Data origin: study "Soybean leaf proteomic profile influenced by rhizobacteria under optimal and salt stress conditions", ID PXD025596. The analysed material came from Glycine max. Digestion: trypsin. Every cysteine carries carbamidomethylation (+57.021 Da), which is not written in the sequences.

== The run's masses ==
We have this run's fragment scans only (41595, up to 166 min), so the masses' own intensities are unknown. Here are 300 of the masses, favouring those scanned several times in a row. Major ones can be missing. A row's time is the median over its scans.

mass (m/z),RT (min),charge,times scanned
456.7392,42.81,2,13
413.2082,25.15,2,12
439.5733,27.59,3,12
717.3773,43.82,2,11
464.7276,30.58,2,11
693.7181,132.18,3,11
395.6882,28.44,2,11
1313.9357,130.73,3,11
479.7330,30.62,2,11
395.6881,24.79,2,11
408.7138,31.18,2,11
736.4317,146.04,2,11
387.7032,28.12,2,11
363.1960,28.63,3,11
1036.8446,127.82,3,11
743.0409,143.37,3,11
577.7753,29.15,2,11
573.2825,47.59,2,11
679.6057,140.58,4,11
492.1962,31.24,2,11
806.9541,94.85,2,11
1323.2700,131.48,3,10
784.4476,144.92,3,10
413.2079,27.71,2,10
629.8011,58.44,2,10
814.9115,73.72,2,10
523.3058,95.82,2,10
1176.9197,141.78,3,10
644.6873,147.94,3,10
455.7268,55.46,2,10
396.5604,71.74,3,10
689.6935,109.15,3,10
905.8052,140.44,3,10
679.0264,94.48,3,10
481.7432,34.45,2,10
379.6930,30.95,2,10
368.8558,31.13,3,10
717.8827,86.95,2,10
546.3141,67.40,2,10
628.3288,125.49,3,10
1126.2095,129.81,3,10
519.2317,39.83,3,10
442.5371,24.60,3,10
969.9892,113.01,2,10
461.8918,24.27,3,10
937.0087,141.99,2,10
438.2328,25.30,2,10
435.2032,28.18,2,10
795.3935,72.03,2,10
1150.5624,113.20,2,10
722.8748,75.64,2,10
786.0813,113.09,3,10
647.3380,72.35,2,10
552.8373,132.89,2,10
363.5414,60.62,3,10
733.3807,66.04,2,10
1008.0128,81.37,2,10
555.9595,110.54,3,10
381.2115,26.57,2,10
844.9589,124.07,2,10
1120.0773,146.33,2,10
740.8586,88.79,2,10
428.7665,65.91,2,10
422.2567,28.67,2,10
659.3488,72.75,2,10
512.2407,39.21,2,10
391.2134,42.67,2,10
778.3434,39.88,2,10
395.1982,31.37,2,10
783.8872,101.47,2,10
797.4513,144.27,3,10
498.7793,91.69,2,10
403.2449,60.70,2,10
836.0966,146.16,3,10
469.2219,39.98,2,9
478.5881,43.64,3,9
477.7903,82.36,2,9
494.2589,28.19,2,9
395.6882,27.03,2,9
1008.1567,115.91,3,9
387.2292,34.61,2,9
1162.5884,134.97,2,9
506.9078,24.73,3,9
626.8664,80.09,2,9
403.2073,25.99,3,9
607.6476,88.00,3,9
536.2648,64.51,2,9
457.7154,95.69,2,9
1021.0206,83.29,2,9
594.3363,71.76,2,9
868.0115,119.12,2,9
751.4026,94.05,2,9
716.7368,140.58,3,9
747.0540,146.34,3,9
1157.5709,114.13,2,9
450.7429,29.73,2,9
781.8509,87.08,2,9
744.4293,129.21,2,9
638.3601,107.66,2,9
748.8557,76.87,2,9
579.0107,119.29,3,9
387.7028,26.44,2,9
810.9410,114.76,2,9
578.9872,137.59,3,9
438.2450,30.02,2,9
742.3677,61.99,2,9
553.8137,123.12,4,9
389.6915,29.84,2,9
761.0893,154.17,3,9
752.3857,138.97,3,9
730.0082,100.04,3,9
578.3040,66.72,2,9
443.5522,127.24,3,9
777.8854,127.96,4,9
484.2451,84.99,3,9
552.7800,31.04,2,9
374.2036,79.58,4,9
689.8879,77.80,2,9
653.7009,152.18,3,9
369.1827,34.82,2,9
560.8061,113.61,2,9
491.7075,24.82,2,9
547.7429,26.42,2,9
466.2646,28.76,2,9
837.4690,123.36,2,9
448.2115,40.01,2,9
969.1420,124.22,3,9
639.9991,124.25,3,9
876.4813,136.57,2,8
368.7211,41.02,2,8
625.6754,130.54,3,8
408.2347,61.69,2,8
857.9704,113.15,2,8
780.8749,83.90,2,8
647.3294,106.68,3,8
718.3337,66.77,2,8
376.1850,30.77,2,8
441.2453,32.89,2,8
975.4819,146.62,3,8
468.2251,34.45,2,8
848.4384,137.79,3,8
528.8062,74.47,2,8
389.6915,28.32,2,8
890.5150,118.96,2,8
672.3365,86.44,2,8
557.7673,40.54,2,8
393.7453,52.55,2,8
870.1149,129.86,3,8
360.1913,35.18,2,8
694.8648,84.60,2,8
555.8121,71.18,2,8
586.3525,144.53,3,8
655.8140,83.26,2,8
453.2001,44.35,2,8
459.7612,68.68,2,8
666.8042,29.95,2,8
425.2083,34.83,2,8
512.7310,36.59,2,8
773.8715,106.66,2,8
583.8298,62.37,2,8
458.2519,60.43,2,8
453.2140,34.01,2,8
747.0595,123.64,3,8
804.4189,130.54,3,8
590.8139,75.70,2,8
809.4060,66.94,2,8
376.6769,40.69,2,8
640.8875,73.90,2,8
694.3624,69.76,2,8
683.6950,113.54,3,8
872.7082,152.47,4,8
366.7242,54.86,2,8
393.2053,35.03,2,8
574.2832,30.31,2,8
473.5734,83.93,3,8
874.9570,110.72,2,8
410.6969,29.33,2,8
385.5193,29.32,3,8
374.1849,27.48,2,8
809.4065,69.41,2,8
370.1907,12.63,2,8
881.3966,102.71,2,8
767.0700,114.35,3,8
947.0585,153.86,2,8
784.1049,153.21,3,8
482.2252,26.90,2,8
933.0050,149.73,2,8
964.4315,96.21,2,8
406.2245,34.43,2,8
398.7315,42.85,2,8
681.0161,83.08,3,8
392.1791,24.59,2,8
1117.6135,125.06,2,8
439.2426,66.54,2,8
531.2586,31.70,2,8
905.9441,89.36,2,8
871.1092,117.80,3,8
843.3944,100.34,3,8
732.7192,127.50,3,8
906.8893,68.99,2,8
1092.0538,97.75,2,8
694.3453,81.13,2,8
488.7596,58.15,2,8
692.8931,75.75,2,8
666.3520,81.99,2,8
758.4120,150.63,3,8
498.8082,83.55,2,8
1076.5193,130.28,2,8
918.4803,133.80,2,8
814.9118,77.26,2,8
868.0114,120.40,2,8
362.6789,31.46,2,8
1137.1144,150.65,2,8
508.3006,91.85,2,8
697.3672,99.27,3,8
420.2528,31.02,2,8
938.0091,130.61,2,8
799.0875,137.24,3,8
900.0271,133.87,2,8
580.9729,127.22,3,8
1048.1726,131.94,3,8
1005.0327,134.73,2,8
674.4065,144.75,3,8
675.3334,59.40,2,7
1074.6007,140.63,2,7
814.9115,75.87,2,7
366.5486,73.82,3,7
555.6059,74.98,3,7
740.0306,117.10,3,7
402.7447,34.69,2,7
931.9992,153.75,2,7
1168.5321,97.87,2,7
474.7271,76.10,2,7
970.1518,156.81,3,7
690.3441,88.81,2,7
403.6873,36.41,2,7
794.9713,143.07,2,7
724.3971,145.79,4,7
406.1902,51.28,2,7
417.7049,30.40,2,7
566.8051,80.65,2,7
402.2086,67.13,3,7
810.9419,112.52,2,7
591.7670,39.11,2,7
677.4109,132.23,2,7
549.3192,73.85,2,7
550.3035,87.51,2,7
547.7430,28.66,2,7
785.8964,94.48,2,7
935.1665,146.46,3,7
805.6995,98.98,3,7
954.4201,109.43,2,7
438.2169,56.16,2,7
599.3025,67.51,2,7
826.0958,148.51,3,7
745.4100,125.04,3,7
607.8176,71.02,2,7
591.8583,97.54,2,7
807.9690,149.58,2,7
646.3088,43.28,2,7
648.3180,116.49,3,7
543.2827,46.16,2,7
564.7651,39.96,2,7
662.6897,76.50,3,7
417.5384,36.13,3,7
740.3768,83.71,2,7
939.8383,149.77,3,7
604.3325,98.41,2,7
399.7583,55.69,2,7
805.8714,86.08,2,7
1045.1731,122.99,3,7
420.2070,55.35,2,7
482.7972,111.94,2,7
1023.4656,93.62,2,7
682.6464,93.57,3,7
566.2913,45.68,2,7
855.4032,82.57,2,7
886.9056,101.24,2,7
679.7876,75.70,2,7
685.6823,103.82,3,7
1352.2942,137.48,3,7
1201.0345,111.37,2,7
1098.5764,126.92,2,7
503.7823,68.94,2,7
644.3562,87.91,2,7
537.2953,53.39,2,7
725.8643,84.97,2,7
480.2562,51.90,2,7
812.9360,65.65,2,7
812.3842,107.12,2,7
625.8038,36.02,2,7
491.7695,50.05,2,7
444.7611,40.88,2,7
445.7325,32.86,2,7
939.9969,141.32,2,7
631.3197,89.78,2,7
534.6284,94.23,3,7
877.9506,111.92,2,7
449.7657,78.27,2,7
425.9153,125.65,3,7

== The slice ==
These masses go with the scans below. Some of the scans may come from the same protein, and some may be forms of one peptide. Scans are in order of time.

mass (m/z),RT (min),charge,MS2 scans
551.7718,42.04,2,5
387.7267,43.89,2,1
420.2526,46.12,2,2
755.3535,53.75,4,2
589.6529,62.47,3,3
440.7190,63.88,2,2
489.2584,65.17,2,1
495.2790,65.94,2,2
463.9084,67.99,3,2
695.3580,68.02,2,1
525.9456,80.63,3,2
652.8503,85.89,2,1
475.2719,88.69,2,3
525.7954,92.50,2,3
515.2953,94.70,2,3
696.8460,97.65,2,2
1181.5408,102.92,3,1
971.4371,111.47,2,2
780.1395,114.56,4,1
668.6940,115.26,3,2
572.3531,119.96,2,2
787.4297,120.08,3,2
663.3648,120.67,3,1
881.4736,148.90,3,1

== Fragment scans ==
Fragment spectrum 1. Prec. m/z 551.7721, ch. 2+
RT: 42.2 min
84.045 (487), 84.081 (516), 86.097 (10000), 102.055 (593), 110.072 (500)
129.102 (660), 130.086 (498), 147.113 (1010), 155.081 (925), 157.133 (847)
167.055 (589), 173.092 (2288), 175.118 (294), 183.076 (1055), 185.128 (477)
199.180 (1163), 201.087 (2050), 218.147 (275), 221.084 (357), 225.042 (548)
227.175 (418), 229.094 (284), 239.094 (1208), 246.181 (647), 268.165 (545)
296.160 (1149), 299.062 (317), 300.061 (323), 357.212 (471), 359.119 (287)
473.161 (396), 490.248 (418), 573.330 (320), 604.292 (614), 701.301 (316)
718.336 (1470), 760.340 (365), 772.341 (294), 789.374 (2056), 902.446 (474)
Matched peaks:
84.045,imm E-H2O
84.081,imm K-NH3
86.097,imm L/I
102.055,a1
129.102,y1-H2O
130.086,y1-NH3
147.113,y1
157.133,internal AL-CO
173.092,a2
183.076,b2-H2O
185.128,internal AL
201.087,b2
229.094,internal NN
246.181,y2
296.160,b3-H2O
357.212,y3-H2O
359.119,internal NDE
473.161,internal NNDE
490.248,y4
604.292,y5
701.301,y6-NH3
718.336,y6
772.341,y7-NH3
789.374,y7
Matches: {"EALANNDEVK": "99%"}
Source protein: GrpE protein homolog (LOC100794766, I1JK48)

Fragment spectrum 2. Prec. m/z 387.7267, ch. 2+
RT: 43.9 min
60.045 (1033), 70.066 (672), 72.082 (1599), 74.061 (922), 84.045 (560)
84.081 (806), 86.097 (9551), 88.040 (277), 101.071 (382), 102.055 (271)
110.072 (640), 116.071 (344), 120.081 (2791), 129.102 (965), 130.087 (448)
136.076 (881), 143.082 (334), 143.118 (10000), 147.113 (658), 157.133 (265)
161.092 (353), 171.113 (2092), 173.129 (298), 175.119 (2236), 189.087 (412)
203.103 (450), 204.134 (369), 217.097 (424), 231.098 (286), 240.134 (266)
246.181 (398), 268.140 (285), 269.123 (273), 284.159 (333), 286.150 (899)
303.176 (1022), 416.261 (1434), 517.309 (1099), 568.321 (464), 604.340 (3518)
Matched peaks:
60.045,imm S
74.061,imm T
84.045,imm Q-NH3
86.097,imm L/I
101.071,imm Q
143.118,a2
161.092,internal ST-CO
171.113,b2
175.119,y1
189.087,internal ST
240.134,b3-H2O
286.150,y2-NH3
303.176,y2
416.261,y3
517.309,y4
604.340,y5
Matches: {"GLSTIQR": "98%"}
Source protein: UspA domain-containing protein (GLYMA_01G106200, I1J728)

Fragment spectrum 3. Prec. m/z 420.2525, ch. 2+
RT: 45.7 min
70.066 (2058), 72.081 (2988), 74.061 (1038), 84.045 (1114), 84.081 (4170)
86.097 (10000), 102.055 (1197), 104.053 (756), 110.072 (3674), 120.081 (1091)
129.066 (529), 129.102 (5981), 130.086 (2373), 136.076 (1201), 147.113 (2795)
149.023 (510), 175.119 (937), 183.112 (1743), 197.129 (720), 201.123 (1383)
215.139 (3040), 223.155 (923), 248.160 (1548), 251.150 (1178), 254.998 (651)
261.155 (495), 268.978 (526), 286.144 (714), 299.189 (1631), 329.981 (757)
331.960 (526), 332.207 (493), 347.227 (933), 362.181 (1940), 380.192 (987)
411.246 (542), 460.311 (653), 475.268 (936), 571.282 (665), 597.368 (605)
Matched peaks:
72.081,imm V
74.061,imm T
84.045,imm E-H2O
84.081,imm K-NH3
86.097,imm L/I
102.055,a1
110.072,imm H
129.102,y1-H2O
130.086,y1-NH3
147.113,y1
183.112,internal VT-H2O
201.123,internal VT
215.139,a2
223.155,internal IH-CO
248.160,y2
251.150,internal IH
299.189,y5^2+
347.227,y3
362.181,b3-H2O
380.192,b3
411.246,precursor-H2O^2+
460.311,y4
475.268,b4-H2O
597.368,y5
Matches: {"EIHIVTK": "90%"}
Source protein: UspA domain-containing protein (GLYMA_01G106200, I1J728)

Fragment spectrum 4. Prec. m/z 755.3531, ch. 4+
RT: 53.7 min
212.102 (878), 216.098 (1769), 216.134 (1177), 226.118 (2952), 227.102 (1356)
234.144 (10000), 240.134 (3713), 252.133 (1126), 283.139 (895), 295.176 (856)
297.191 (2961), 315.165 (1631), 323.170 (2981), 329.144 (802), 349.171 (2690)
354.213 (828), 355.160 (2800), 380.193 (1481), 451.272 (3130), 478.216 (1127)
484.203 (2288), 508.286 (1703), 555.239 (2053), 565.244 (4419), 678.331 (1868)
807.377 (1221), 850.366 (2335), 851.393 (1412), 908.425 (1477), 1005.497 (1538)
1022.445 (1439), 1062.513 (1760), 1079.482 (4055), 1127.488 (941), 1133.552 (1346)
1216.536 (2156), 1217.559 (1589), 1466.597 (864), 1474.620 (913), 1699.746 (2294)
Matched peaks:
212.102,internal GPG
216.098,internal NT
216.134,y2-H2O
226.118,internal PQ
227.102,internal PE
234.144,y2
240.134,b3-H2O
252.133,internal PGP
283.139,internal AGPG
297.191,internal PAK
315.165,b4
323.170,internal PGPA
329.144,internal QEA
349.171,y3
354.213,internal GPAK
355.160,internal PEQ
478.216,y4
484.203,internal PEQE
555.239,internal PEQEA
565.244,y5
678.331,y6
807.377,y7
850.366,y15^2+
908.425,y8
1022.445,y9
1079.482,y10
1127.488,y20^2+
1216.536,y11
1474.620,y13
1699.746,y15
Matches: {"VSAGPGPAKPEQEAPQEEHGNTEISEDSK": "99%"}
Source protein: GrpE protein homolog (LOC100794766, I1JK48)

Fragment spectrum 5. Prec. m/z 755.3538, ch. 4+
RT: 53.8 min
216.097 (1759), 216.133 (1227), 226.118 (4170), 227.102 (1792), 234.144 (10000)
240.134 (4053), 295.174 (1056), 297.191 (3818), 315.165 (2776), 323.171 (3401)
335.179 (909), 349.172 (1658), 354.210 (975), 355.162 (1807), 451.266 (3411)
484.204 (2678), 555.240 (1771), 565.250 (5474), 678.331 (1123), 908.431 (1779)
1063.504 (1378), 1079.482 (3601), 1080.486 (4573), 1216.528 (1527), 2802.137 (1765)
The same precursor as scan 4 and at about the same time. The peaks in common include that scan's b4, y2, y3, y5, y6, y8, y10 and y11.
Matched peaks:
216.097,internal NT
216.133,y2-H2O
226.118,internal PQ
227.102,internal PE
234.144,y2
240.134,b3-H2O
297.191,internal PAK
315.165,b4
323.171,internal PGPA
349.172,y3
355.162,internal PEQ
451.266,internal PGPAK
484.204,internal PEQE
555.240,internal PEQEA
565.250,y5
678.331,y6
908.431,y8
1079.482,y10
1080.486,y10 13C
1216.528,y11
Matches: {"VSAGPGPAKPEQEAPQEEHGNTEISEDSK": "90%"}
Source protein: GrpE protein homolog (LOC100794766, I1JK48)

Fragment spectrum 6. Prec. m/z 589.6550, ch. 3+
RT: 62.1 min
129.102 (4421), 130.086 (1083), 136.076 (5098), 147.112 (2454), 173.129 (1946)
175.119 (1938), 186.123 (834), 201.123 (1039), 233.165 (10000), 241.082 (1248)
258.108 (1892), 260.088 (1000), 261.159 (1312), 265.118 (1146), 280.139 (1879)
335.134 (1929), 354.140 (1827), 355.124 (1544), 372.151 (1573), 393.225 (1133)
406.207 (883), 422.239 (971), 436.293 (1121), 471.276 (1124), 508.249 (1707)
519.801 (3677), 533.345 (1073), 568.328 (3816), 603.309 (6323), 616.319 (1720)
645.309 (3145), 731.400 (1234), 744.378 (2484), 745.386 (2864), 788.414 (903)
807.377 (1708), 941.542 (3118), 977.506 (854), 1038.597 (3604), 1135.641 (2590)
Matched peaks:
129.102,y1-H2O
130.086,y1-NH3
147.112,y1
233.165,a2
258.108,internal QE
261.159,b2
354.140,internal QEN-H2O
372.151,internal QEN
406.207,internal NPPP
436.293,internal PPLK
471.276,y9^2+
519.801,y10^2+
533.345,internal PPPLK
568.328,y11^2+
603.309,y6
731.400,y7
745.386,y14-NH3^2+
941.542,y9
1038.597,y10
1135.641,y11
Matches: {"FIQENPPPLKPSQGSK": "90%"}
Source protein: NAD(P)H-quinone oxidoreductase subunit S, chloroplastic (LOC100527145, I1KIF4)

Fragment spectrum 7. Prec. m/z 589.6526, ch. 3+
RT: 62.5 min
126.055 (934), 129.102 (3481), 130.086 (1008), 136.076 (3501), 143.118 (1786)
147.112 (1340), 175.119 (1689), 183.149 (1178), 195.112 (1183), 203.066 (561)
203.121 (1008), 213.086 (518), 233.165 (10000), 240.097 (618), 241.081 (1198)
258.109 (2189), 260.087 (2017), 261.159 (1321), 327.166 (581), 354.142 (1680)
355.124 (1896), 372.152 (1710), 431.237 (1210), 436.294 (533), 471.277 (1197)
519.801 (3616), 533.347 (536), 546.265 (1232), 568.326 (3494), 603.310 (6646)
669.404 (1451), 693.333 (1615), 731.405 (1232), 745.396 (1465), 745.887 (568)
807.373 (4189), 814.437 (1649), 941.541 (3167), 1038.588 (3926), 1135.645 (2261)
Same precursor as scan 6 and at about the same time. Recurring here: scan 6's y6, y7, y9, y9^2+, y10, y10^2+, y11 and y11^2+.
Matched peaks:
129.102,y1-H2O
130.086,y1-NH3
147.112,y1
195.112,internal PP
233.165,a2
240.097,internal QE-H2O
258.109,internal QE
261.159,b2
354.142,internal QEN-H2O
372.152,internal QEN
436.294,internal PPLK
471.277,y9^2+
519.801,y10^2+
533.347,internal PPPLK
568.326,y11^2+
603.310,y6
731.405,y7
941.541,y9
1038.588,y10
1135.645,y11
Matches: {"FIQENPPPLKPSQGSK": "90%"}
Source protein: NAD(P)H-quinone oxidoreductase subunit S, chloroplastic (LOC100527145, I1KIF4)

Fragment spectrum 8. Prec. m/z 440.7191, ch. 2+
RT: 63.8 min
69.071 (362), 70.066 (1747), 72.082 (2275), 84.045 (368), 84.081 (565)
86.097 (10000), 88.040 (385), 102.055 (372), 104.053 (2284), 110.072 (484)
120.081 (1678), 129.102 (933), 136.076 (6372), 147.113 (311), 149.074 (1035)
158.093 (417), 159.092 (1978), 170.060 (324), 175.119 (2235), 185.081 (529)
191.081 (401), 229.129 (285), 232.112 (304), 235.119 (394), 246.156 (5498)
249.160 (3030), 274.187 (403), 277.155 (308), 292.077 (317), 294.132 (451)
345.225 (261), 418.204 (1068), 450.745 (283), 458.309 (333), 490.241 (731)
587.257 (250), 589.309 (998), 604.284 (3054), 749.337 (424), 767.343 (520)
Matched peaks:
86.097,imm L/I
88.040,imm D
136.076,imm Y
158.093,y1-NH3
159.092,imm W
175.119,y1
229.129,y2-NH3
246.156,y2
249.160,a2
277.155,b2
294.132,y5-NH3^2+
418.204,y4
587.257,y5-NH3
604.284,y5
749.337,y6-H2O
767.343,y6
Matches: {"IYWGDAR": "50%", "LYWGDAR": "50%"}
Source protein: UspA domain-containing protein (GLYMA_01G106200, I1J728)

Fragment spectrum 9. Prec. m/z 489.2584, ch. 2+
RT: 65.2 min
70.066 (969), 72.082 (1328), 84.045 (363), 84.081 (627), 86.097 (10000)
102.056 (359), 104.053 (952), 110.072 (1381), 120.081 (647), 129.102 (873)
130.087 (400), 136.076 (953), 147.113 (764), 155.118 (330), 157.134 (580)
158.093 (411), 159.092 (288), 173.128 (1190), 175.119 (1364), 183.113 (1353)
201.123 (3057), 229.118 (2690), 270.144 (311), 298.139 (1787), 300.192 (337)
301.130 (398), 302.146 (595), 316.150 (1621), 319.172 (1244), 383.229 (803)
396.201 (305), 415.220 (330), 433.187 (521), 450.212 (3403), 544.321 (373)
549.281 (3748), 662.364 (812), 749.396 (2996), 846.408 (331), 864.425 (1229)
Matched peaks:
72.082,imm V
86.097,imm L/I
104.053,imm M
158.093,y1-NH3
175.119,y1
201.123,a2
229.118,b2
298.139,b3-H2O
300.192,internal SLV
302.146,y3-NH3
316.150,b3
319.172,y3
415.220,internal DSLV
433.187,y4-NH3
450.212,y4
549.281,y5
662.364,y6
749.396,y7
846.408,y8-H2O
864.425,y8
Matches: {"LDSLVMGSR": "99%"}
Source protein: UspA domain-containing protein (GLYMA_01G106200, I1J728)

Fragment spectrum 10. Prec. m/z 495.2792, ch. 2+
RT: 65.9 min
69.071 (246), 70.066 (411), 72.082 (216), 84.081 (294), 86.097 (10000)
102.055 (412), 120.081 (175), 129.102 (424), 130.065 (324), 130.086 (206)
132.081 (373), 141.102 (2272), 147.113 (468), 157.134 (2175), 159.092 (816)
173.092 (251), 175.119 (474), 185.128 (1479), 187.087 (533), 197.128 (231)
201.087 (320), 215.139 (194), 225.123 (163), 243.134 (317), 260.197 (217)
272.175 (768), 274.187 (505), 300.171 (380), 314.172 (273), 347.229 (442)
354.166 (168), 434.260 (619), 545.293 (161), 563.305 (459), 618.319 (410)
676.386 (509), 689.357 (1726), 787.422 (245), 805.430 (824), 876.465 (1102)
Matched peaks:
84.081,imm K-NH3
86.097,imm L/I
102.055,imm E
129.102,y1-H2O
130.086,y1-NH3
147.113,y1
157.134,a2
173.092,internal AE-CO
185.128,b2
201.087,internal AE
215.139,internal EL-CO
225.123,internal EL-H2O
243.134,internal EL
260.197,y2
314.172,b3
347.229,y3
434.260,y4
545.293,y5-H2O
563.305,y5
676.386,y6
787.422,y7-H2O
805.430,y7
876.465,y8
Matches: {"IAELESSLK": "99%"}
Source protein: GrpE protein homolog (LOC100794766, I1JK48)

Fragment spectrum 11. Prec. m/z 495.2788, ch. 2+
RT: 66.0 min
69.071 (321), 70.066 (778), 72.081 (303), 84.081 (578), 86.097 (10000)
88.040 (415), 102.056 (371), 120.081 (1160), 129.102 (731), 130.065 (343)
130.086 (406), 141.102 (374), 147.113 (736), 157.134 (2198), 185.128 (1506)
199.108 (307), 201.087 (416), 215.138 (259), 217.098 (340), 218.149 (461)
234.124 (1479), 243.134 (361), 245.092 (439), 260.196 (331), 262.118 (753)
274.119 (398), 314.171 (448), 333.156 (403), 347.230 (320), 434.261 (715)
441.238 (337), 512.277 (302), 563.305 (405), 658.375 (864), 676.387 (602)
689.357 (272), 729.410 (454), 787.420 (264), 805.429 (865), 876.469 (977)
The same precursor as scan 10 and at about the same time. Recurring here: that scan's y1, y2, y3, y4, y5, y6, y7 and y8.
Matched peaks:
84.081,imm K-NH3
86.097,imm L/I
102.056,imm E
129.102,y1-H2O
130.086,y1-NH3
147.113,y1
157.134,a2
185.128,b2
201.087,internal AE
215.138,internal EL-CO
243.134,internal EL
260.196,y2
314.171,b3
347.230,y3
434.261,y4
563.305,y5
658.375,y6-H2O
676.387,y6
787.420,y7-H2O
805.429,y7
876.469,y8
Matches: {"IAELESSLK": "99%"}
Source protein: GrpE protein homolog (LOC100794766, I1JK48)

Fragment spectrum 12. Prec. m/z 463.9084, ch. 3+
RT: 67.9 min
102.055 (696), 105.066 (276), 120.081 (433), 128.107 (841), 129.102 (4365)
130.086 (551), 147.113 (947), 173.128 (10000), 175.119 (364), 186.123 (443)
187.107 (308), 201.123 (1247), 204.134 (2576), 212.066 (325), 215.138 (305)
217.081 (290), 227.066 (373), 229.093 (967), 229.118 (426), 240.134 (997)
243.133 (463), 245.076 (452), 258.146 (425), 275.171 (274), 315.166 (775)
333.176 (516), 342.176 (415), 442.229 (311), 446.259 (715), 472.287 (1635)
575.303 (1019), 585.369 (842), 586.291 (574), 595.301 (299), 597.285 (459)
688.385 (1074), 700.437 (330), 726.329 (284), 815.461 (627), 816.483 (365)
Matched peaks:
102.055,imm E
129.102,y1-H2O
130.086,y1-NH3
147.113,y1
173.128,a2
186.123,y2-H2O
187.107,y2-NH3
201.123,b2
204.134,y2
215.138,internal IE-CO
217.081,internal ED-CO
227.066,internal ED-H2O
240.134,internal EK-H2O
243.133,internal IE
245.076,internal ED
258.146,internal EK
315.166,y3-H2O
333.176,y3
446.259,y4
575.303,y5
586.291,y10-H2O^2+
595.301,y10^2+
688.385,y6
816.483,y7
Matches: {"SIEDEKIELEGK": "99%"}
Source protein: a variant or close relative of GrpE protein homolog (LOC100794766, I1JK48)

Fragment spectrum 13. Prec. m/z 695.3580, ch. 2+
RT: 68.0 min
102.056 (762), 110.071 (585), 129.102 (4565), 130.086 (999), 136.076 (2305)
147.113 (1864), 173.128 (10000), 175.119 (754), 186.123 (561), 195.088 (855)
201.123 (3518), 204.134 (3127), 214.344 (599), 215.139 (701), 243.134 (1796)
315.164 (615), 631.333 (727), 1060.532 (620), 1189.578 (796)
The same neutral mass as scan 12, at another charge and at about the same time. Shared peaks include scan 12's b2, y1 and y2.
Matched peaks:
102.056,imm E
129.102,y1-H2O
130.086,y1-NH3
147.113,y1
173.128,a2
186.123,y2-H2O
201.123,b2
204.134,y2
215.139,internal IE-CO
243.134,internal IE
315.164,y3-H2O
Matches: {"SIEDEKIELEGK": "90%"}
Source protein: a variant or close relative of GrpE protein homolog (LOC100794766, I1JK48)

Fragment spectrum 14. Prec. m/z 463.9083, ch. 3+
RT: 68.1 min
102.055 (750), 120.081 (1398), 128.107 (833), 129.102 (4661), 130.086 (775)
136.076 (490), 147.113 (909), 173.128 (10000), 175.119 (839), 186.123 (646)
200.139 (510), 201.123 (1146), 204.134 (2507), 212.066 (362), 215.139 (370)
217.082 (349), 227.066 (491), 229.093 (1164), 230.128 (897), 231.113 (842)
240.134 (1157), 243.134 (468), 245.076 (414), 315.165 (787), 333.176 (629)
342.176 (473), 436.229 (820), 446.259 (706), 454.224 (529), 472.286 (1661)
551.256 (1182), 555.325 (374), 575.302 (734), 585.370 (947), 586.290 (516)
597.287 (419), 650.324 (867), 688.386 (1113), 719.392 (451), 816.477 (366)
The same precursor as scan 12 and at about the same time. Recurring here: that scan's b2, y1, y2, y3, y4, y5, y6 and y7.
Matched peaks:
102.055,imm E
129.102,y1-H2O
130.086,y1-NH3
147.113,y1
173.128,a2
186.123,y2-H2O
201.123,b2
204.134,y2
215.139,internal IE-CO
217.082,internal ED-CO
227.066,internal ED-H2O
243.134,internal IE
245.076,internal ED
315.165,y3-H2O
333.176,y3
446.259,y4
575.302,y5
586.290,y10-H2O^2+
688.386,y6
816.477,y7
Matches: {"SIEDEKIELEGK": "99%"}
Source protein: a variant or close relative of GrpE protein homolog (LOC100794766, I1JK48)

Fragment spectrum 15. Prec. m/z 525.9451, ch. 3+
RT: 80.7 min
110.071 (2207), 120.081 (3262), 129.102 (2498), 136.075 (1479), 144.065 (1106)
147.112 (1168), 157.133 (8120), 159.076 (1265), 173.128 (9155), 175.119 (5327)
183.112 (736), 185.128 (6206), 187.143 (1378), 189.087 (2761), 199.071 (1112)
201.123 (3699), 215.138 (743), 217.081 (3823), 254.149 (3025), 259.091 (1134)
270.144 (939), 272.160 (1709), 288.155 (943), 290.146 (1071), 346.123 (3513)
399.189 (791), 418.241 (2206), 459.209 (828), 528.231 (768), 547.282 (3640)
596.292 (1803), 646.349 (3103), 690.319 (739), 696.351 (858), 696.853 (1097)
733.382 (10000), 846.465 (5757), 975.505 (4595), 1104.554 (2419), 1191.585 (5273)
Matched peaks:
157.133,a2
159.076,internal AS
173.128,internal SL-CO
175.119,y1
183.112,internal SL-H2O
185.128,b2
189.087,internal SE-CO
199.071,internal SE-H2O
201.123,internal SL
217.081,internal SE
254.149,b3-H2O
259.091,internal EE
270.144,internal SLS-H2O
272.160,b3
288.155,internal SLS
290.146,y2
346.123,internal SEE
418.241,y3
459.209,internal LSEE
547.282,y4
596.292,y10^2+
646.349,y5
696.351,y12^2+
696.853,y12^2+ 13C
733.382,y6
846.465,y7
975.505,y8
1104.554,y9
1191.585,y10
Matches: {"IASLSEELSVEKDR": "99%"}
Source protein: GrpE protein homolog (LOC100794766, I1JK48)

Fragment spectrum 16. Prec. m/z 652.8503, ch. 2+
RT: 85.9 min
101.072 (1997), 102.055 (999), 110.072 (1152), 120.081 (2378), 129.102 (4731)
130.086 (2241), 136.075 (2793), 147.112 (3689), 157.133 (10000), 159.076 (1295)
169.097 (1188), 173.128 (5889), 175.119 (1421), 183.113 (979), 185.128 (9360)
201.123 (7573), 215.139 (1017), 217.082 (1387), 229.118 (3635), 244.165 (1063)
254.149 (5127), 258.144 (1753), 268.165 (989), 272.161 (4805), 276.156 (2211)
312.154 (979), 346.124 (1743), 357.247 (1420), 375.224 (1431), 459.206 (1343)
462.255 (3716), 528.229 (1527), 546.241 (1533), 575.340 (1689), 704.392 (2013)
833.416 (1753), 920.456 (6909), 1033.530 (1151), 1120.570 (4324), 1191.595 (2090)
Against scan 15, the neutral mass is about 271.13 Da lighter. The peaks in common include scan 15's b2 and b3. Shifted by that mass: that scan's y3 to 147.112 (y1 here), y4 to 276.156 (y2 here), y5 to 375.224 (y3 here), y6 to 462.255 (y4 here), y7 to 575.340 (y5 here).
Matched peaks:
102.055,imm E
129.102,y1-H2O
130.086,y1-NH3
147.112,y1
157.133,a2
159.076,internal AS
173.128,internal SL-CO
183.113,internal SL-H2O
185.128,b2
201.123,internal SL
217.082,internal SE
229.118,internal VE
244.165,a3
254.149,b3-H2O
258.144,y2-H2O
272.161,b3
276.156,y2
346.124,internal SEE
375.224,y3
459.206,internal LSEE
462.255,y4
575.340,y5
833.416,y7
920.456,y8
1033.530,y9
1120.570,y10
Matches: {"IASLSEELSVEK": "99%"}
Source protein: GrpE protein homolog (LOC100794766, I1JK48)

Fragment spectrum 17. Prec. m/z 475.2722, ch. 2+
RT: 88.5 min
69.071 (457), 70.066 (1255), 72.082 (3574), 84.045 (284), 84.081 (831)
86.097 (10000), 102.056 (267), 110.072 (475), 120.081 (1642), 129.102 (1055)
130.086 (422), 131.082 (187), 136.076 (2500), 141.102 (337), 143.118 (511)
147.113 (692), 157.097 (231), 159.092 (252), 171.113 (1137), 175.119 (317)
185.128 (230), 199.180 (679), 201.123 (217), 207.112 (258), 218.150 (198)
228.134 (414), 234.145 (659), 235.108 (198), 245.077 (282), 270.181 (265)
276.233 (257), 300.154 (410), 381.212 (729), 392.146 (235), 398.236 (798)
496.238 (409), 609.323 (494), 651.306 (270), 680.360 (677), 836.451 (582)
Matched peaks:
72.082,imm V
84.081,imm K-NH3
86.097,imm L/I
120.081,imm F
129.102,y1-H2O
130.086,y1-NH3
143.118,a2
147.113,y1
157.097,internal GV
171.113,b2
185.128,internal AL
207.112,internal FS-CO
228.134,internal GVA
234.145,y2
235.108,internal FS
270.181,b3
300.154,internal ALD
381.212,y3
496.238,y4
609.323,y5
680.360,y6
836.451,y8
Matches: {"IGVALDFSK": "99%"}
Source protein: UspA domain-containing protein (GLYMA_01G106200, I1J728)

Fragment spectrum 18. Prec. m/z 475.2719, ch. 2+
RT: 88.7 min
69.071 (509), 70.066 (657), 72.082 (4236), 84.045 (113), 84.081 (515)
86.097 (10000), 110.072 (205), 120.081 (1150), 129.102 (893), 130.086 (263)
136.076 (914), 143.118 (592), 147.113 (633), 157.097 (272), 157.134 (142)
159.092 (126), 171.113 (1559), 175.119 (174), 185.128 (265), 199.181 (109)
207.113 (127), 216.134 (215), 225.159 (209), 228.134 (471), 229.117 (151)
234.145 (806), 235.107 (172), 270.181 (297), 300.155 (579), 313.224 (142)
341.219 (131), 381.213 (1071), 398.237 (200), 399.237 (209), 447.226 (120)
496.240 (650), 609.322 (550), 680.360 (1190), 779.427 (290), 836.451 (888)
Same precursor as scan 17 and at about the same time. The peaks in common include scan 17's b3, y1, y2, y3, y4, y5, y6 and y8.
Matched peaks:
72.082,imm V
84.081,imm K-NH3
86.097,imm L/I
120.081,imm F
129.102,y1-H2O
130.086,y1-NH3
143.118,a2
147.113,y1
157.097,internal GV
157.134,internal AL-CO
171.113,b2
185.128,internal AL
207.113,internal FS-CO
216.134,y2-H2O
228.134,internal GVA
229.117,internal LD
234.145,y2
235.107,internal FS
270.181,b3
300.155,internal ALD
313.224,a4
341.219,b4
381.213,y3
447.226,internal ALDF
496.240,y4
609.322,y5
680.360,y6
779.427,y7
836.451,y8
Matches: {"IGVALDFSK": "99%"}
Source protein: UspA domain-containing protein (GLYMA_01G106200, I1J728)

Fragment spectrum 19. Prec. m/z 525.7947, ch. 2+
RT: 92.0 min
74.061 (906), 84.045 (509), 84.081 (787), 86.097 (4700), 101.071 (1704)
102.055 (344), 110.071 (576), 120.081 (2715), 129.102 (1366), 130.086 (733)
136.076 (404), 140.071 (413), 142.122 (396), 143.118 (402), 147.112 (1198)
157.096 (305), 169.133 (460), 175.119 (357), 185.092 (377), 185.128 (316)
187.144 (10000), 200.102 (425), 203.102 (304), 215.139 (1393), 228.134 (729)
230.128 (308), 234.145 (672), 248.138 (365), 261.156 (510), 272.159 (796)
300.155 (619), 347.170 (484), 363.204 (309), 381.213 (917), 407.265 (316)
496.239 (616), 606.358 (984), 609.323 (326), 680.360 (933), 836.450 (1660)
Relative to scan 17, this peptide measures about 101.05 Da heavier. Shared peaks include that scan's y1, y2, y3, y4, y5, y6 and y8. Shifted by that mass: scan 17's b2 to 272.159 (b3 here).
Matched peaks:
74.061,a1
84.081,imm K-NH3
86.097,imm L/I
120.081,imm F
129.102,y1-H2O
130.086,y1-NH3
147.112,y1
157.096,internal GV
185.128,internal AL
187.144,a2
215.139,b2
228.134,internal GVA
234.145,y2
272.159,b3
300.155,internal ALD
363.204,y3-H2O
381.213,y3
496.239,y4
609.323,y5
680.360,y6
836.450,y8
Matches: {"TIGVALDFSK": "99%"}
Source protein: UspA domain-containing protein (GLYMA_01G106200, I1J728)

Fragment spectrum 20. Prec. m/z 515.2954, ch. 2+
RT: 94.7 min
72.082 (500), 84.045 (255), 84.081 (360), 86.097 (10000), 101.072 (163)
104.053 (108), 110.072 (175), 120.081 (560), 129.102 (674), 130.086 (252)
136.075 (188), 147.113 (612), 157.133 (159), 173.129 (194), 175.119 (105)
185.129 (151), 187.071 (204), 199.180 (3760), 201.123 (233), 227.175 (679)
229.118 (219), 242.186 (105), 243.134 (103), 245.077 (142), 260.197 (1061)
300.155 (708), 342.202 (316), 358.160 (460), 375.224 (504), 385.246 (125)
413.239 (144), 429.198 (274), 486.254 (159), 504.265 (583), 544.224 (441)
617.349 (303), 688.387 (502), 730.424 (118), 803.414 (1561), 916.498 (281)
Matched peaks:
84.045,imm E-H2O
84.081,imm K-NH3
86.097,imm L/I
129.102,y1-H2O
130.086,y1-NH3
147.113,y1
157.133,internal AI-CO
185.129,internal AI
187.071,internal DA
199.180,a2
201.123,internal LD-CO
227.175,b2
229.118,internal LD
242.186,y2-H2O
243.134,internal IE
245.077,internal ED
260.197,y2
300.155,internal LDA
342.202,b3
358.160,internal IED
375.224,y3
385.246,a4
413.239,b4
429.198,internal DAIE
486.254,y4-H2O
504.265,y4
617.349,y5
688.387,y6
803.414,y7
916.498,y8
Matches: {"LLDAIEDLK": "99%"}
Source protein: UspA domain-containing protein (GLYMA_01G106200, I1J728)

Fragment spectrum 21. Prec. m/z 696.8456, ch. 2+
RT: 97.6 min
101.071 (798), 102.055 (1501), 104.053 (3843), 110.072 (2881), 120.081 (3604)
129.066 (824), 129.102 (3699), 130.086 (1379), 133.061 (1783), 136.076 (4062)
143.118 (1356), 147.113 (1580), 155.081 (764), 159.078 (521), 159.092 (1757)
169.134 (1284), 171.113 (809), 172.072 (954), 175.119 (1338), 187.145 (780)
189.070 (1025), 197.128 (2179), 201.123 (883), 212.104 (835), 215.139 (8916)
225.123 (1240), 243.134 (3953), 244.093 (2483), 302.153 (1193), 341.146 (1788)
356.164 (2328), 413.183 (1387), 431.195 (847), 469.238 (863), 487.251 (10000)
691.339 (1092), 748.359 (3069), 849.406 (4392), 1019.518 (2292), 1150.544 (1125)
Matched peaks:
102.055,a1
104.053,imm M
120.081,imm F
129.102,y1-H2O
130.086,y1-NH3
143.118,internal GL-CO
147.113,y1
155.081,internal PG
159.078,internal TG
171.113,internal GL
189.070,internal MG
212.104,internal PGG
215.139,a2
225.123,b2-H2O
243.134,b2
244.093,internal GGE
302.153,internal LMG
341.146,internal PGGE
356.164,b3-H2O
413.183,b4-H2O
431.195,b4
469.238,y5-H2O
487.251,y5
691.339,y7
748.359,y8
849.406,y9
1019.518,y11
1150.544,y12
Matches: {"ELMGLTGGFPGGEK": "99%"}
Source protein: NAD(P)H-quinone oxidoreductase subunit S, chloroplastic (LOC100527145, I1KIF4)

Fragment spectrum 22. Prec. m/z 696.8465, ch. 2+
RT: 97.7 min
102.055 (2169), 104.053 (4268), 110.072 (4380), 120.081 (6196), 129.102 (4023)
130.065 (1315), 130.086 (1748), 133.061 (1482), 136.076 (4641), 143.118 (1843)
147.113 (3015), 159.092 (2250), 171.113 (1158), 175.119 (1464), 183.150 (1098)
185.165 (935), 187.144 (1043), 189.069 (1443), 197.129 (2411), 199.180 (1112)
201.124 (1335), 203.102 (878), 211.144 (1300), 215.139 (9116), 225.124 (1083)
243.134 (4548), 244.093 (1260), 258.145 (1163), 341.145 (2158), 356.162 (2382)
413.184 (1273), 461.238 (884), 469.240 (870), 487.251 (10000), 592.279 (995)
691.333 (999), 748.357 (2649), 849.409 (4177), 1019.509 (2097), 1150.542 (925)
Same precursor as scan 21 and at about the same time. Recurring here: scan 21's b2, y1, y5, y7, y8, y9, y11 and y12.
Matched peaks:
102.055,a1
104.053,imm M
120.081,imm F
129.102,y1-H2O
130.086,y1-NH3
143.118,internal GL-CO
147.113,y1
171.113,internal GL
189.069,internal MG
215.139,a2
225.124,b2-H2O
243.134,b2
244.093,internal GGE
258.145,y2-H2O
341.145,internal PGGE
356.162,b3-H2O
413.184,b4-H2O
469.240,y5-H2O
487.251,y5
691.333,y7
748.357,y8
849.409,y9
1019.509,y11
1150.542,y12
Matches: {"ELMGLTGGFPGGEK": "99%"}
Source protein: NAD(P)H-quinone oxidoreductase subunit S, chloroplastic (LOC100527145, I1KIF4)

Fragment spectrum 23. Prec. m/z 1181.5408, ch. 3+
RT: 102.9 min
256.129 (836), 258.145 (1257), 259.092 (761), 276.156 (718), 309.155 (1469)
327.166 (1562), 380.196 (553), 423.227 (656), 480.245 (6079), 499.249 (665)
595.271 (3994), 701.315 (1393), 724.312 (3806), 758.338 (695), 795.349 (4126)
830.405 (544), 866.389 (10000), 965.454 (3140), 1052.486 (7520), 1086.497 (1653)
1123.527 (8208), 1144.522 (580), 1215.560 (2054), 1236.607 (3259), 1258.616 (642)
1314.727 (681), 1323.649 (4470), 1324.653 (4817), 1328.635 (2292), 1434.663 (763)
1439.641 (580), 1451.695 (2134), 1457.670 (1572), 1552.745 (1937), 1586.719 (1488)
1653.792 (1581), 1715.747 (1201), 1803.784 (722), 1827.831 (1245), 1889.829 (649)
Matched peaks:
256.129,internal PAS
258.145,y2-H2O
259.092,internal EE
276.156,y2
309.155,b4-H2O
327.166,b4
380.196,b5-H2O
423.227,y3
480.245,y4
499.249,b6
595.271,y5
701.315,b8
724.312,y6
795.349,y7
866.389,y8
965.454,y9
1052.486,y10
1086.497,b11
1123.527,y11
1215.560,b12
1236.607,y12
1323.649,y13
1324.653,y13 13C
1328.635,b13
1434.663,y14-NH3
1439.641,b14-H2O
1451.695,y14
1457.670,b14
1552.745,y15
1586.719,b15
1653.792,y16
1715.747,b16
1827.831,y18
1889.829,b18
Matches: {"APASATSDKEQELEEESSTTQSLASVAAEDGFEK": "99%"}
Source protein: NAD(P)H-quinone oxidoreductase subunit S, chloroplastic (LOC100527145, I1KIF4)

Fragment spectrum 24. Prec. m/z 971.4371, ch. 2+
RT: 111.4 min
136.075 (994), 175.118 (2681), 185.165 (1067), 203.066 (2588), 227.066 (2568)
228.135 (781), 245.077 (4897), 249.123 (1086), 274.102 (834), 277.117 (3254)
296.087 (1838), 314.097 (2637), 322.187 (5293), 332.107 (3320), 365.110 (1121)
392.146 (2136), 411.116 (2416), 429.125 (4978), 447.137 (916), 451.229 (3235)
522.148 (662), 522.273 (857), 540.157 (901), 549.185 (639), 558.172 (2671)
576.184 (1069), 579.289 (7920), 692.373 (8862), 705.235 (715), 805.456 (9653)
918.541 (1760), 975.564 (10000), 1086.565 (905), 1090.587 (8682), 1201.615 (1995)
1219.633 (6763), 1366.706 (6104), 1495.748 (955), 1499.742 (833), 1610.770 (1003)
Matched peaks:
175.118,y1
203.066,internal DS
227.066,b2-H2O
245.077,b2
249.123,internal EF-CO
277.117,internal EF
314.097,b3-H2O
322.187,y2
332.107,b3
392.146,internal DEF
429.125,b4-H2O
447.137,b4
451.229,y3
558.172,b5-H2O
576.184,b5
579.289,y4
692.373,y5
705.235,b6-H2O
805.456,y6
918.541,y7
975.564,y8
1090.587,y9
1201.615,y10-H2O
1219.633,y10
1366.706,y11
1495.748,y12
1610.770,y13
Matches: {"EDSDEFEDGIIIQEFR": "99%"}
Source protein: GrpE protein homolog (LOC100794766, I1JK48)

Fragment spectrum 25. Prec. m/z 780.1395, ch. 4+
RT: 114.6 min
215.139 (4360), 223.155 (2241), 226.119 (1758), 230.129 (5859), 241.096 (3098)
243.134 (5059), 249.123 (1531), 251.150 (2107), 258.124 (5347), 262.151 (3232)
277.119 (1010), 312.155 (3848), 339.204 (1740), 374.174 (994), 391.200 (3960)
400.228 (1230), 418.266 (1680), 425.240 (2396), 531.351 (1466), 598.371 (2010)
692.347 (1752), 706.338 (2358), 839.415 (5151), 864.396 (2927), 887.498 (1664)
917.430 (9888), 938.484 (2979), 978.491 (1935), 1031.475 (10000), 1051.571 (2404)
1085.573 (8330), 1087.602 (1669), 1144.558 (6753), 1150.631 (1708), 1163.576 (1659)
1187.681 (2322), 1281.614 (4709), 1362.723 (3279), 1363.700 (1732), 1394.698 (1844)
Matched peaks:
215.139,internal TI
223.155,internal IH-CO
230.129,a2
249.123,internal FE-CO
251.150,internal IH
258.124,b2
262.151,y2
277.119,internal FE
706.338,y6
917.430,y8
978.491,b17-H2O^2+
1031.475,y9
1144.558,y10
1281.614,y11
1394.698,y12
Matches: {"WAFENLADKGDTIYVIHINPNSLDESR": "90%"}
Source protein: UspA domain-containing protein (GLYMA_01G106200, I1J728)
Apparently also in the isolation window: VVPDVLVFSSLEEK, charge 2, m/z 780.93; its peaks: y6 692.347, y7 839.415, y8 938.484, y9 1051.571, y10 1150.631, y12 1362.723

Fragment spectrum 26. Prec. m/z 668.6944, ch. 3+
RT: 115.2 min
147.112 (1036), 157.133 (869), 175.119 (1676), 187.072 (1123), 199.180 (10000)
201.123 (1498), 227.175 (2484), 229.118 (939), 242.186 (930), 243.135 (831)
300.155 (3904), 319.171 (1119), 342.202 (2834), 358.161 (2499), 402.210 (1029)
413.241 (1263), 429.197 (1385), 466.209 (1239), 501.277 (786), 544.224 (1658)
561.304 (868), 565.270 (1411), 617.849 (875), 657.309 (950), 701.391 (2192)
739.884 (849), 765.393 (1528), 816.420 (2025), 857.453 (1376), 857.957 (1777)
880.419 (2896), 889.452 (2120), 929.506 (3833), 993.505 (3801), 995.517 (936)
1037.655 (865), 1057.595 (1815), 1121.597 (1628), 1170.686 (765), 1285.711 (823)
Relative to scan 20, the neutral mass is about 974.49 Da heavier. The peaks in common include scan 20's b2, b3 and b4. Shifted by that mass: scan 20's y1 to 1121.597 (y10 here).
Matched peaks:
175.119,y1
187.072,internal DA
199.180,a2
201.123,internal SL
227.175,b2
229.118,internal LD
242.186,internal LK
243.135,internal IE
300.155,internal LDA
319.171,y3
342.202,b3
358.161,internal IED
402.210,y4-CH4SO
413.241,b4
429.197,internal DAIE
466.209,y4
501.277,y5-CH4SO
561.304,y10^2+
565.270,y5
617.849,y11^2+
701.391,y7-CH4SO
739.884,y13^2+
765.393,y7
816.420,y8-CH4SO
857.453,y16-CH4SO^2+
857.957,y16-CH4SO^2+ 13C
880.419,y8
889.452,y16^2+
929.506,y9-CH4SO
993.505,y9
1057.595,y10-CH4SO
1121.597,y10
1170.686,y11-CH4SO
1285.711,y12-CH4SO
Matches: {"LLDAIEDLKLDSLVM(ox)GSR": "99%"}
Source protein: UspA domain-containing protein (GLYMA_01G106200, I1J728)

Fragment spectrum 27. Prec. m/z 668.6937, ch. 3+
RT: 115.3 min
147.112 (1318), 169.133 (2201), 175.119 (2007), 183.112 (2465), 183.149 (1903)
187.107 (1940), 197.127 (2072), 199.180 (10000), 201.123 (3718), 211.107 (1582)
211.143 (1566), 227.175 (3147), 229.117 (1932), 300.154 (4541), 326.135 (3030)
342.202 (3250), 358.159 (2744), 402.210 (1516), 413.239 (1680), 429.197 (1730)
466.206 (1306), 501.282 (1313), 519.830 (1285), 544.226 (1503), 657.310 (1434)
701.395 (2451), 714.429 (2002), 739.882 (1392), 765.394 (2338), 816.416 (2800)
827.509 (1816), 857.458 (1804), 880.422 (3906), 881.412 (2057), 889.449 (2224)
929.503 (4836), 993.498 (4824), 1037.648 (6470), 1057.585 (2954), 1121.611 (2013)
The same precursor as scan 26 and at about the same time. Recurring here: scan 26's y1, y4, y7, y8, y9, y10, y13^2+ and y16^2+.
Matched peaks:
175.119,y1
199.180,a2
227.175,b2
300.154,internal LDA
342.202,b3
358.159,internal IED
402.210,y4-CH4SO
413.239,b4
429.197,internal DAIE
466.206,y4
501.282,y5-CH4SO
701.395,y7-CH4SO
739.882,y13^2+
765.394,y7
816.416,y8-CH4SO
857.458,y16-CH4SO^2+
880.422,y8
889.449,y16^2+
929.503,y9-CH4SO
993.498,y9
1121.611,y10
Matches: {"LLDAIEDLKLDSLVM(ox)GSR": "99%"}
Source protein: UspA domain-containing protein (GLYMA_01G106200, I1J728)

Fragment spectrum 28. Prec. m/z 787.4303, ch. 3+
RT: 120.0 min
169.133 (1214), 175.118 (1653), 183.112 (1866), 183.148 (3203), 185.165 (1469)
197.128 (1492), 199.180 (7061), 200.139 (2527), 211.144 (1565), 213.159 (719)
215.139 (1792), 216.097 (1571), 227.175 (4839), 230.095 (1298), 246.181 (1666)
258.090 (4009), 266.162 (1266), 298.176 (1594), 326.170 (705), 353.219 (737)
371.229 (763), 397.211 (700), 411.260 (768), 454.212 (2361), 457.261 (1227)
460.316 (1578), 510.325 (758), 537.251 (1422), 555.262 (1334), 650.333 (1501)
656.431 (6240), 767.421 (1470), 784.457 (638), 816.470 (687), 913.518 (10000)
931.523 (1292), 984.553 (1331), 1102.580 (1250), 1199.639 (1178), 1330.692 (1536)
Matched peaks:
169.133,internal PV-CO
185.165,internal IV-CO
197.128,internal PV
199.180,a2
213.159,internal IV
215.139,internal TI
216.097,internal TN
227.175,b2
230.095,internal PC-CO
246.181,y2
258.090,internal PC
298.176,internal PVT
371.229,internal ILGS
411.260,internal PVTI
454.212,internal PCPV
457.261,y8^2+
460.316,y4
510.325,internal PVTIV
555.262,internal PCPVT
656.431,y6
767.421,b8-NH3
784.457,b8
816.470,y7
913.518,y8
931.523,b9
984.553,y9
1199.639,y11
1330.692,y12
Matches: {"IILGSVSNFVMTNAPCPVTIVK": "99%"}
Source protein: UspA domain-containing protein (GLYMA_01G106200, I1J728)

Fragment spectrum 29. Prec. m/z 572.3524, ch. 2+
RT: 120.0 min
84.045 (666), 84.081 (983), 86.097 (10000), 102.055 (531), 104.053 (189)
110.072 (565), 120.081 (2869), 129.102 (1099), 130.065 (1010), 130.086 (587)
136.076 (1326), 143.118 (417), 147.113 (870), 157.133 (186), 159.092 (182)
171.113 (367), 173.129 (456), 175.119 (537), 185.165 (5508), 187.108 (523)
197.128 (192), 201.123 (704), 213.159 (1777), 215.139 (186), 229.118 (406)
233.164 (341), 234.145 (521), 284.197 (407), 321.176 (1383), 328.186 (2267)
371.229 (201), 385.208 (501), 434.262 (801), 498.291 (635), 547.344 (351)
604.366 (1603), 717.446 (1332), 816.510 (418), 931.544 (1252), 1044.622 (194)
Matched peaks:
84.081,imm K-NH3
86.097,imm L/I
129.102,y1-H2O
130.086,y1-NH3
143.118,internal LG-CO
147.113,y1
171.113,internal LG
173.129,internal LS-CO
185.165,a2
201.123,internal LS
213.159,b2
229.118,internal LD
234.145,y2
284.197,internal LGL
321.176,y3
328.186,b3
371.229,internal GLLS
385.208,internal DVLG
434.262,y4
547.344,y5
604.366,y6
717.446,y7
816.510,y8
931.544,y9
1044.622,y10
Matches: {"VLDVLGLLSSK": "99%"}
Source protein: cysteine--tRNA ligase (LOC100777447, A0A0R0EM71)

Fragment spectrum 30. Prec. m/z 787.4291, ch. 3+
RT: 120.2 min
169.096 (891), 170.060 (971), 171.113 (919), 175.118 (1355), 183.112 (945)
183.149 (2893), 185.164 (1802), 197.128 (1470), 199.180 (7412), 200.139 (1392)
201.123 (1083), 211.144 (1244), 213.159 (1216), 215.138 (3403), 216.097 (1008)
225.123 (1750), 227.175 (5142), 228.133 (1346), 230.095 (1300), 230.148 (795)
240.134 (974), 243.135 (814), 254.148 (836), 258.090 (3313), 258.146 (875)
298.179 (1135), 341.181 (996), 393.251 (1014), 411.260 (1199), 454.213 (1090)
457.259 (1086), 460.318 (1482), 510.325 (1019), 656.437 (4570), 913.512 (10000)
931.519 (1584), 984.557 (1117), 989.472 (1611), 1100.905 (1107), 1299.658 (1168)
The same precursor as scan 28 and at about the same time. The peaks in common include scan 28's b2, b9, y4, y6, y8, y8^2+ and y9.
Matched peaks:
169.096,internal AP
171.113,internal LG
183.112,internal VT-H2O
185.164,internal IV-CO
197.128,internal PV
199.180,a2
201.123,internal VT
213.159,internal IV
215.138,internal TI
216.097,internal TN
227.175,b2
230.095,internal PC-CO
240.134,internal LGS-H2O
258.090,internal PC
258.146,internal LGS
411.260,internal PVTI
454.213,internal PCPV
457.259,y8^2+
460.318,y4
510.325,internal PVTIV
656.437,y6
913.512,y8
931.519,b9
984.557,y9
Matches: {"IILGSVSNFVMTNAPCPVTIVK": "90%"}
Source protein: UspA domain-containing protein (GLYMA_01G106200, I1J728)

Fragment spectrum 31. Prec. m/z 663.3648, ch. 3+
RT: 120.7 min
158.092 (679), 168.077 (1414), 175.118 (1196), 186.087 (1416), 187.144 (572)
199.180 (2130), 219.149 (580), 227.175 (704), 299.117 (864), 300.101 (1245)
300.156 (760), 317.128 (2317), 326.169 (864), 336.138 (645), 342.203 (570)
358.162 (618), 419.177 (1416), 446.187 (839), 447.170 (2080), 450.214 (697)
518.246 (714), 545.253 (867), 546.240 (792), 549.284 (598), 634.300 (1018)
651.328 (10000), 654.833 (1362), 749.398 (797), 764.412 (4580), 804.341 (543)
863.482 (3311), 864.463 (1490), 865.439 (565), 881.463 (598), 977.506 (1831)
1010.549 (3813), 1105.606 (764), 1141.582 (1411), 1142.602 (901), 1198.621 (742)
Relative to scan 27, this peptide measures about 15.99 Da lighter. Shared peaks include scan 27's b2, b3 and y1. Shifted by that mass, divided by the ion's charge: scan 27's y4 to 450.214, y7 to 749.398, y9 to 977.506, y10 to 1105.606, y16^2+ to 881.463.
Matched peaks:
158.092,y1-NH3
175.118,y1
199.180,a2
227.175,b2
342.203,b3
450.214,y4
549.284,y5
749.398,y7
881.463,y16^2+
977.506,y9
1105.606,y10
Matches: {"LLDAIEDLKLDSLVMGSR": "90%"}
Source protein: UspA domain-containing protein (GLYMA_01G106200, I1J728)
Apparently also in the isolation window: QGMFVIPFMTR, charge 2, m/z 663.84; its peaks: b2 186.087, b3 317.128, y5 651.328, y6 764.412, y7 863.482, y8 1010.549, y10 1198.621

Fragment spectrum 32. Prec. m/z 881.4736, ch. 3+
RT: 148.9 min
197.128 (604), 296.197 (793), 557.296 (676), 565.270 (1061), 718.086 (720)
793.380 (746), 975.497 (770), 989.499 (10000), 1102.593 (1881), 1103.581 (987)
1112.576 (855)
Matched peaks:
197.128,internal PV
296.197,b3-H2O
565.270,y4
793.380,y6
989.499,y8
1102.593,y9
Matches: {"LSLVTNAQGEVVESLLPVLDNFER": "60%", "none of these": "40%"}
Source protein: a variant or close relative of GrpE protein homolog (LOC100794766, I1JK48), if the peptide is right

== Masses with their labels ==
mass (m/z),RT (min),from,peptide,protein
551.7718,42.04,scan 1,EALANNDEVK,GrpE protein homolog (I1JK48)
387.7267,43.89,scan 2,GLSTIQR,UspA domain-containing protein (I1J728)
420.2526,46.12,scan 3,EIHIVTK,UspA domain-containing protein (I1J728)
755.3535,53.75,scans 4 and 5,VSAGPGPAKPEQEAPQEEHGNTEISEDSK,GrpE protein homolog (I1JK48)
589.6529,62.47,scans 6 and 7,FIQENPPPLKPSQGSK,"NAD(P)H-quinone oxidoreductase subunit S, chloroplastic (I1KIF4)"
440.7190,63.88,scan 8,IYWGDAR (I or L uncertain),UspA domain-containing protein (I1J728)
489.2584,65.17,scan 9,LDSLVMGSR,UspA domain-containing protein (I1J728)
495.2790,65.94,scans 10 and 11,IAELESSLK,GrpE protein homolog (I1JK48)
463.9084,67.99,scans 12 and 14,SIEDEKIELEGK,a variant or close relative of GrpE protein homolog (I1JK48)
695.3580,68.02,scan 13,SIEDEKIELEGK,a variant or close relative of GrpE protein homolog (I1JK48)
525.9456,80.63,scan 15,IASLSEELSVEKDR,GrpE protein homolog (I1JK48)
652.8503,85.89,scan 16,IASLSEELSVEK,GrpE protein homolog (I1JK48)
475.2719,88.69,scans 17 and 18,IGVALDFSK,UspA domain-containing protein (I1J728)
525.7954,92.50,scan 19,TIGVALDFSK,UspA domain-containing protein (I1J728)
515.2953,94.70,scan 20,LLDAIEDLK,UspA domain-containing protein (I1J728)
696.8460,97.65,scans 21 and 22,ELMGLTGGFPGGEK,"NAD(P)H-quinone oxidoreductase subunit S, chloroplastic (I1KIF4)"
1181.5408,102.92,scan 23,APASATSDKEQELEEESSTTQSLASVAAEDGFEK,"NAD(P)H-quinone oxidoreductase subunit S, chloroplastic (I1KIF4)"
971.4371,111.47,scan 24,EDSDEFEDGIIIQEFR,GrpE protein homolog (I1JK48)
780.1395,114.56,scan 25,WAFENLADKGDTIYVIHINPNSLDESR,UspA domain-containing protein (I1J728)
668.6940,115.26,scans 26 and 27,LLDAIEDLKLDSLVM(ox)GSR,UspA domain-containing protein (I1J728)
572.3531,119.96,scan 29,VLDVLGLLSSK,cysteine--tRNA ligase (A0A0R0EM71)
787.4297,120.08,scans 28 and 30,IILGSVSNFVMTNAPCPVTIVK,UspA domain-containing protein (I1J728)
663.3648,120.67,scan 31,LLDAIEDLKLDSLVMGSR,UspA domain-containing protein (I1J728)
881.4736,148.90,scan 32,LSLVTNAQGEVVESLLPVLDNFER (uncertain),"a variant or close relative of GrpE protein homolog (I1JK48), if the peptide is right"

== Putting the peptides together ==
- Scans 1, 4, 5, 10, 11, 12, 13, 14, 15, 16 and 24: 7 peptides of GrpE protein homolog (LOC100794766, I1JK48) or of its close relatives. Scan 32 may belong here too.
- Scans 2, 3, 8, 9, 17, 18, 19, 20, 25, 26, 27, 28, 30 and 31: 10 peptides of UspA domain-containing protein (GLYMA_01G106200, I1J728). These scans cover residues 6-15, 23-49, 95-108 and 111-157 of its 164 residues.
- Scans 6, 7, 21, 22 and 23: 3 peptides of NAD(P)H-quinone oxidoreductase subunit S, chloroplastic (LOC100527145, I1KIF4). These scans cover residues 83-130 and 135-150 of its 243 residues.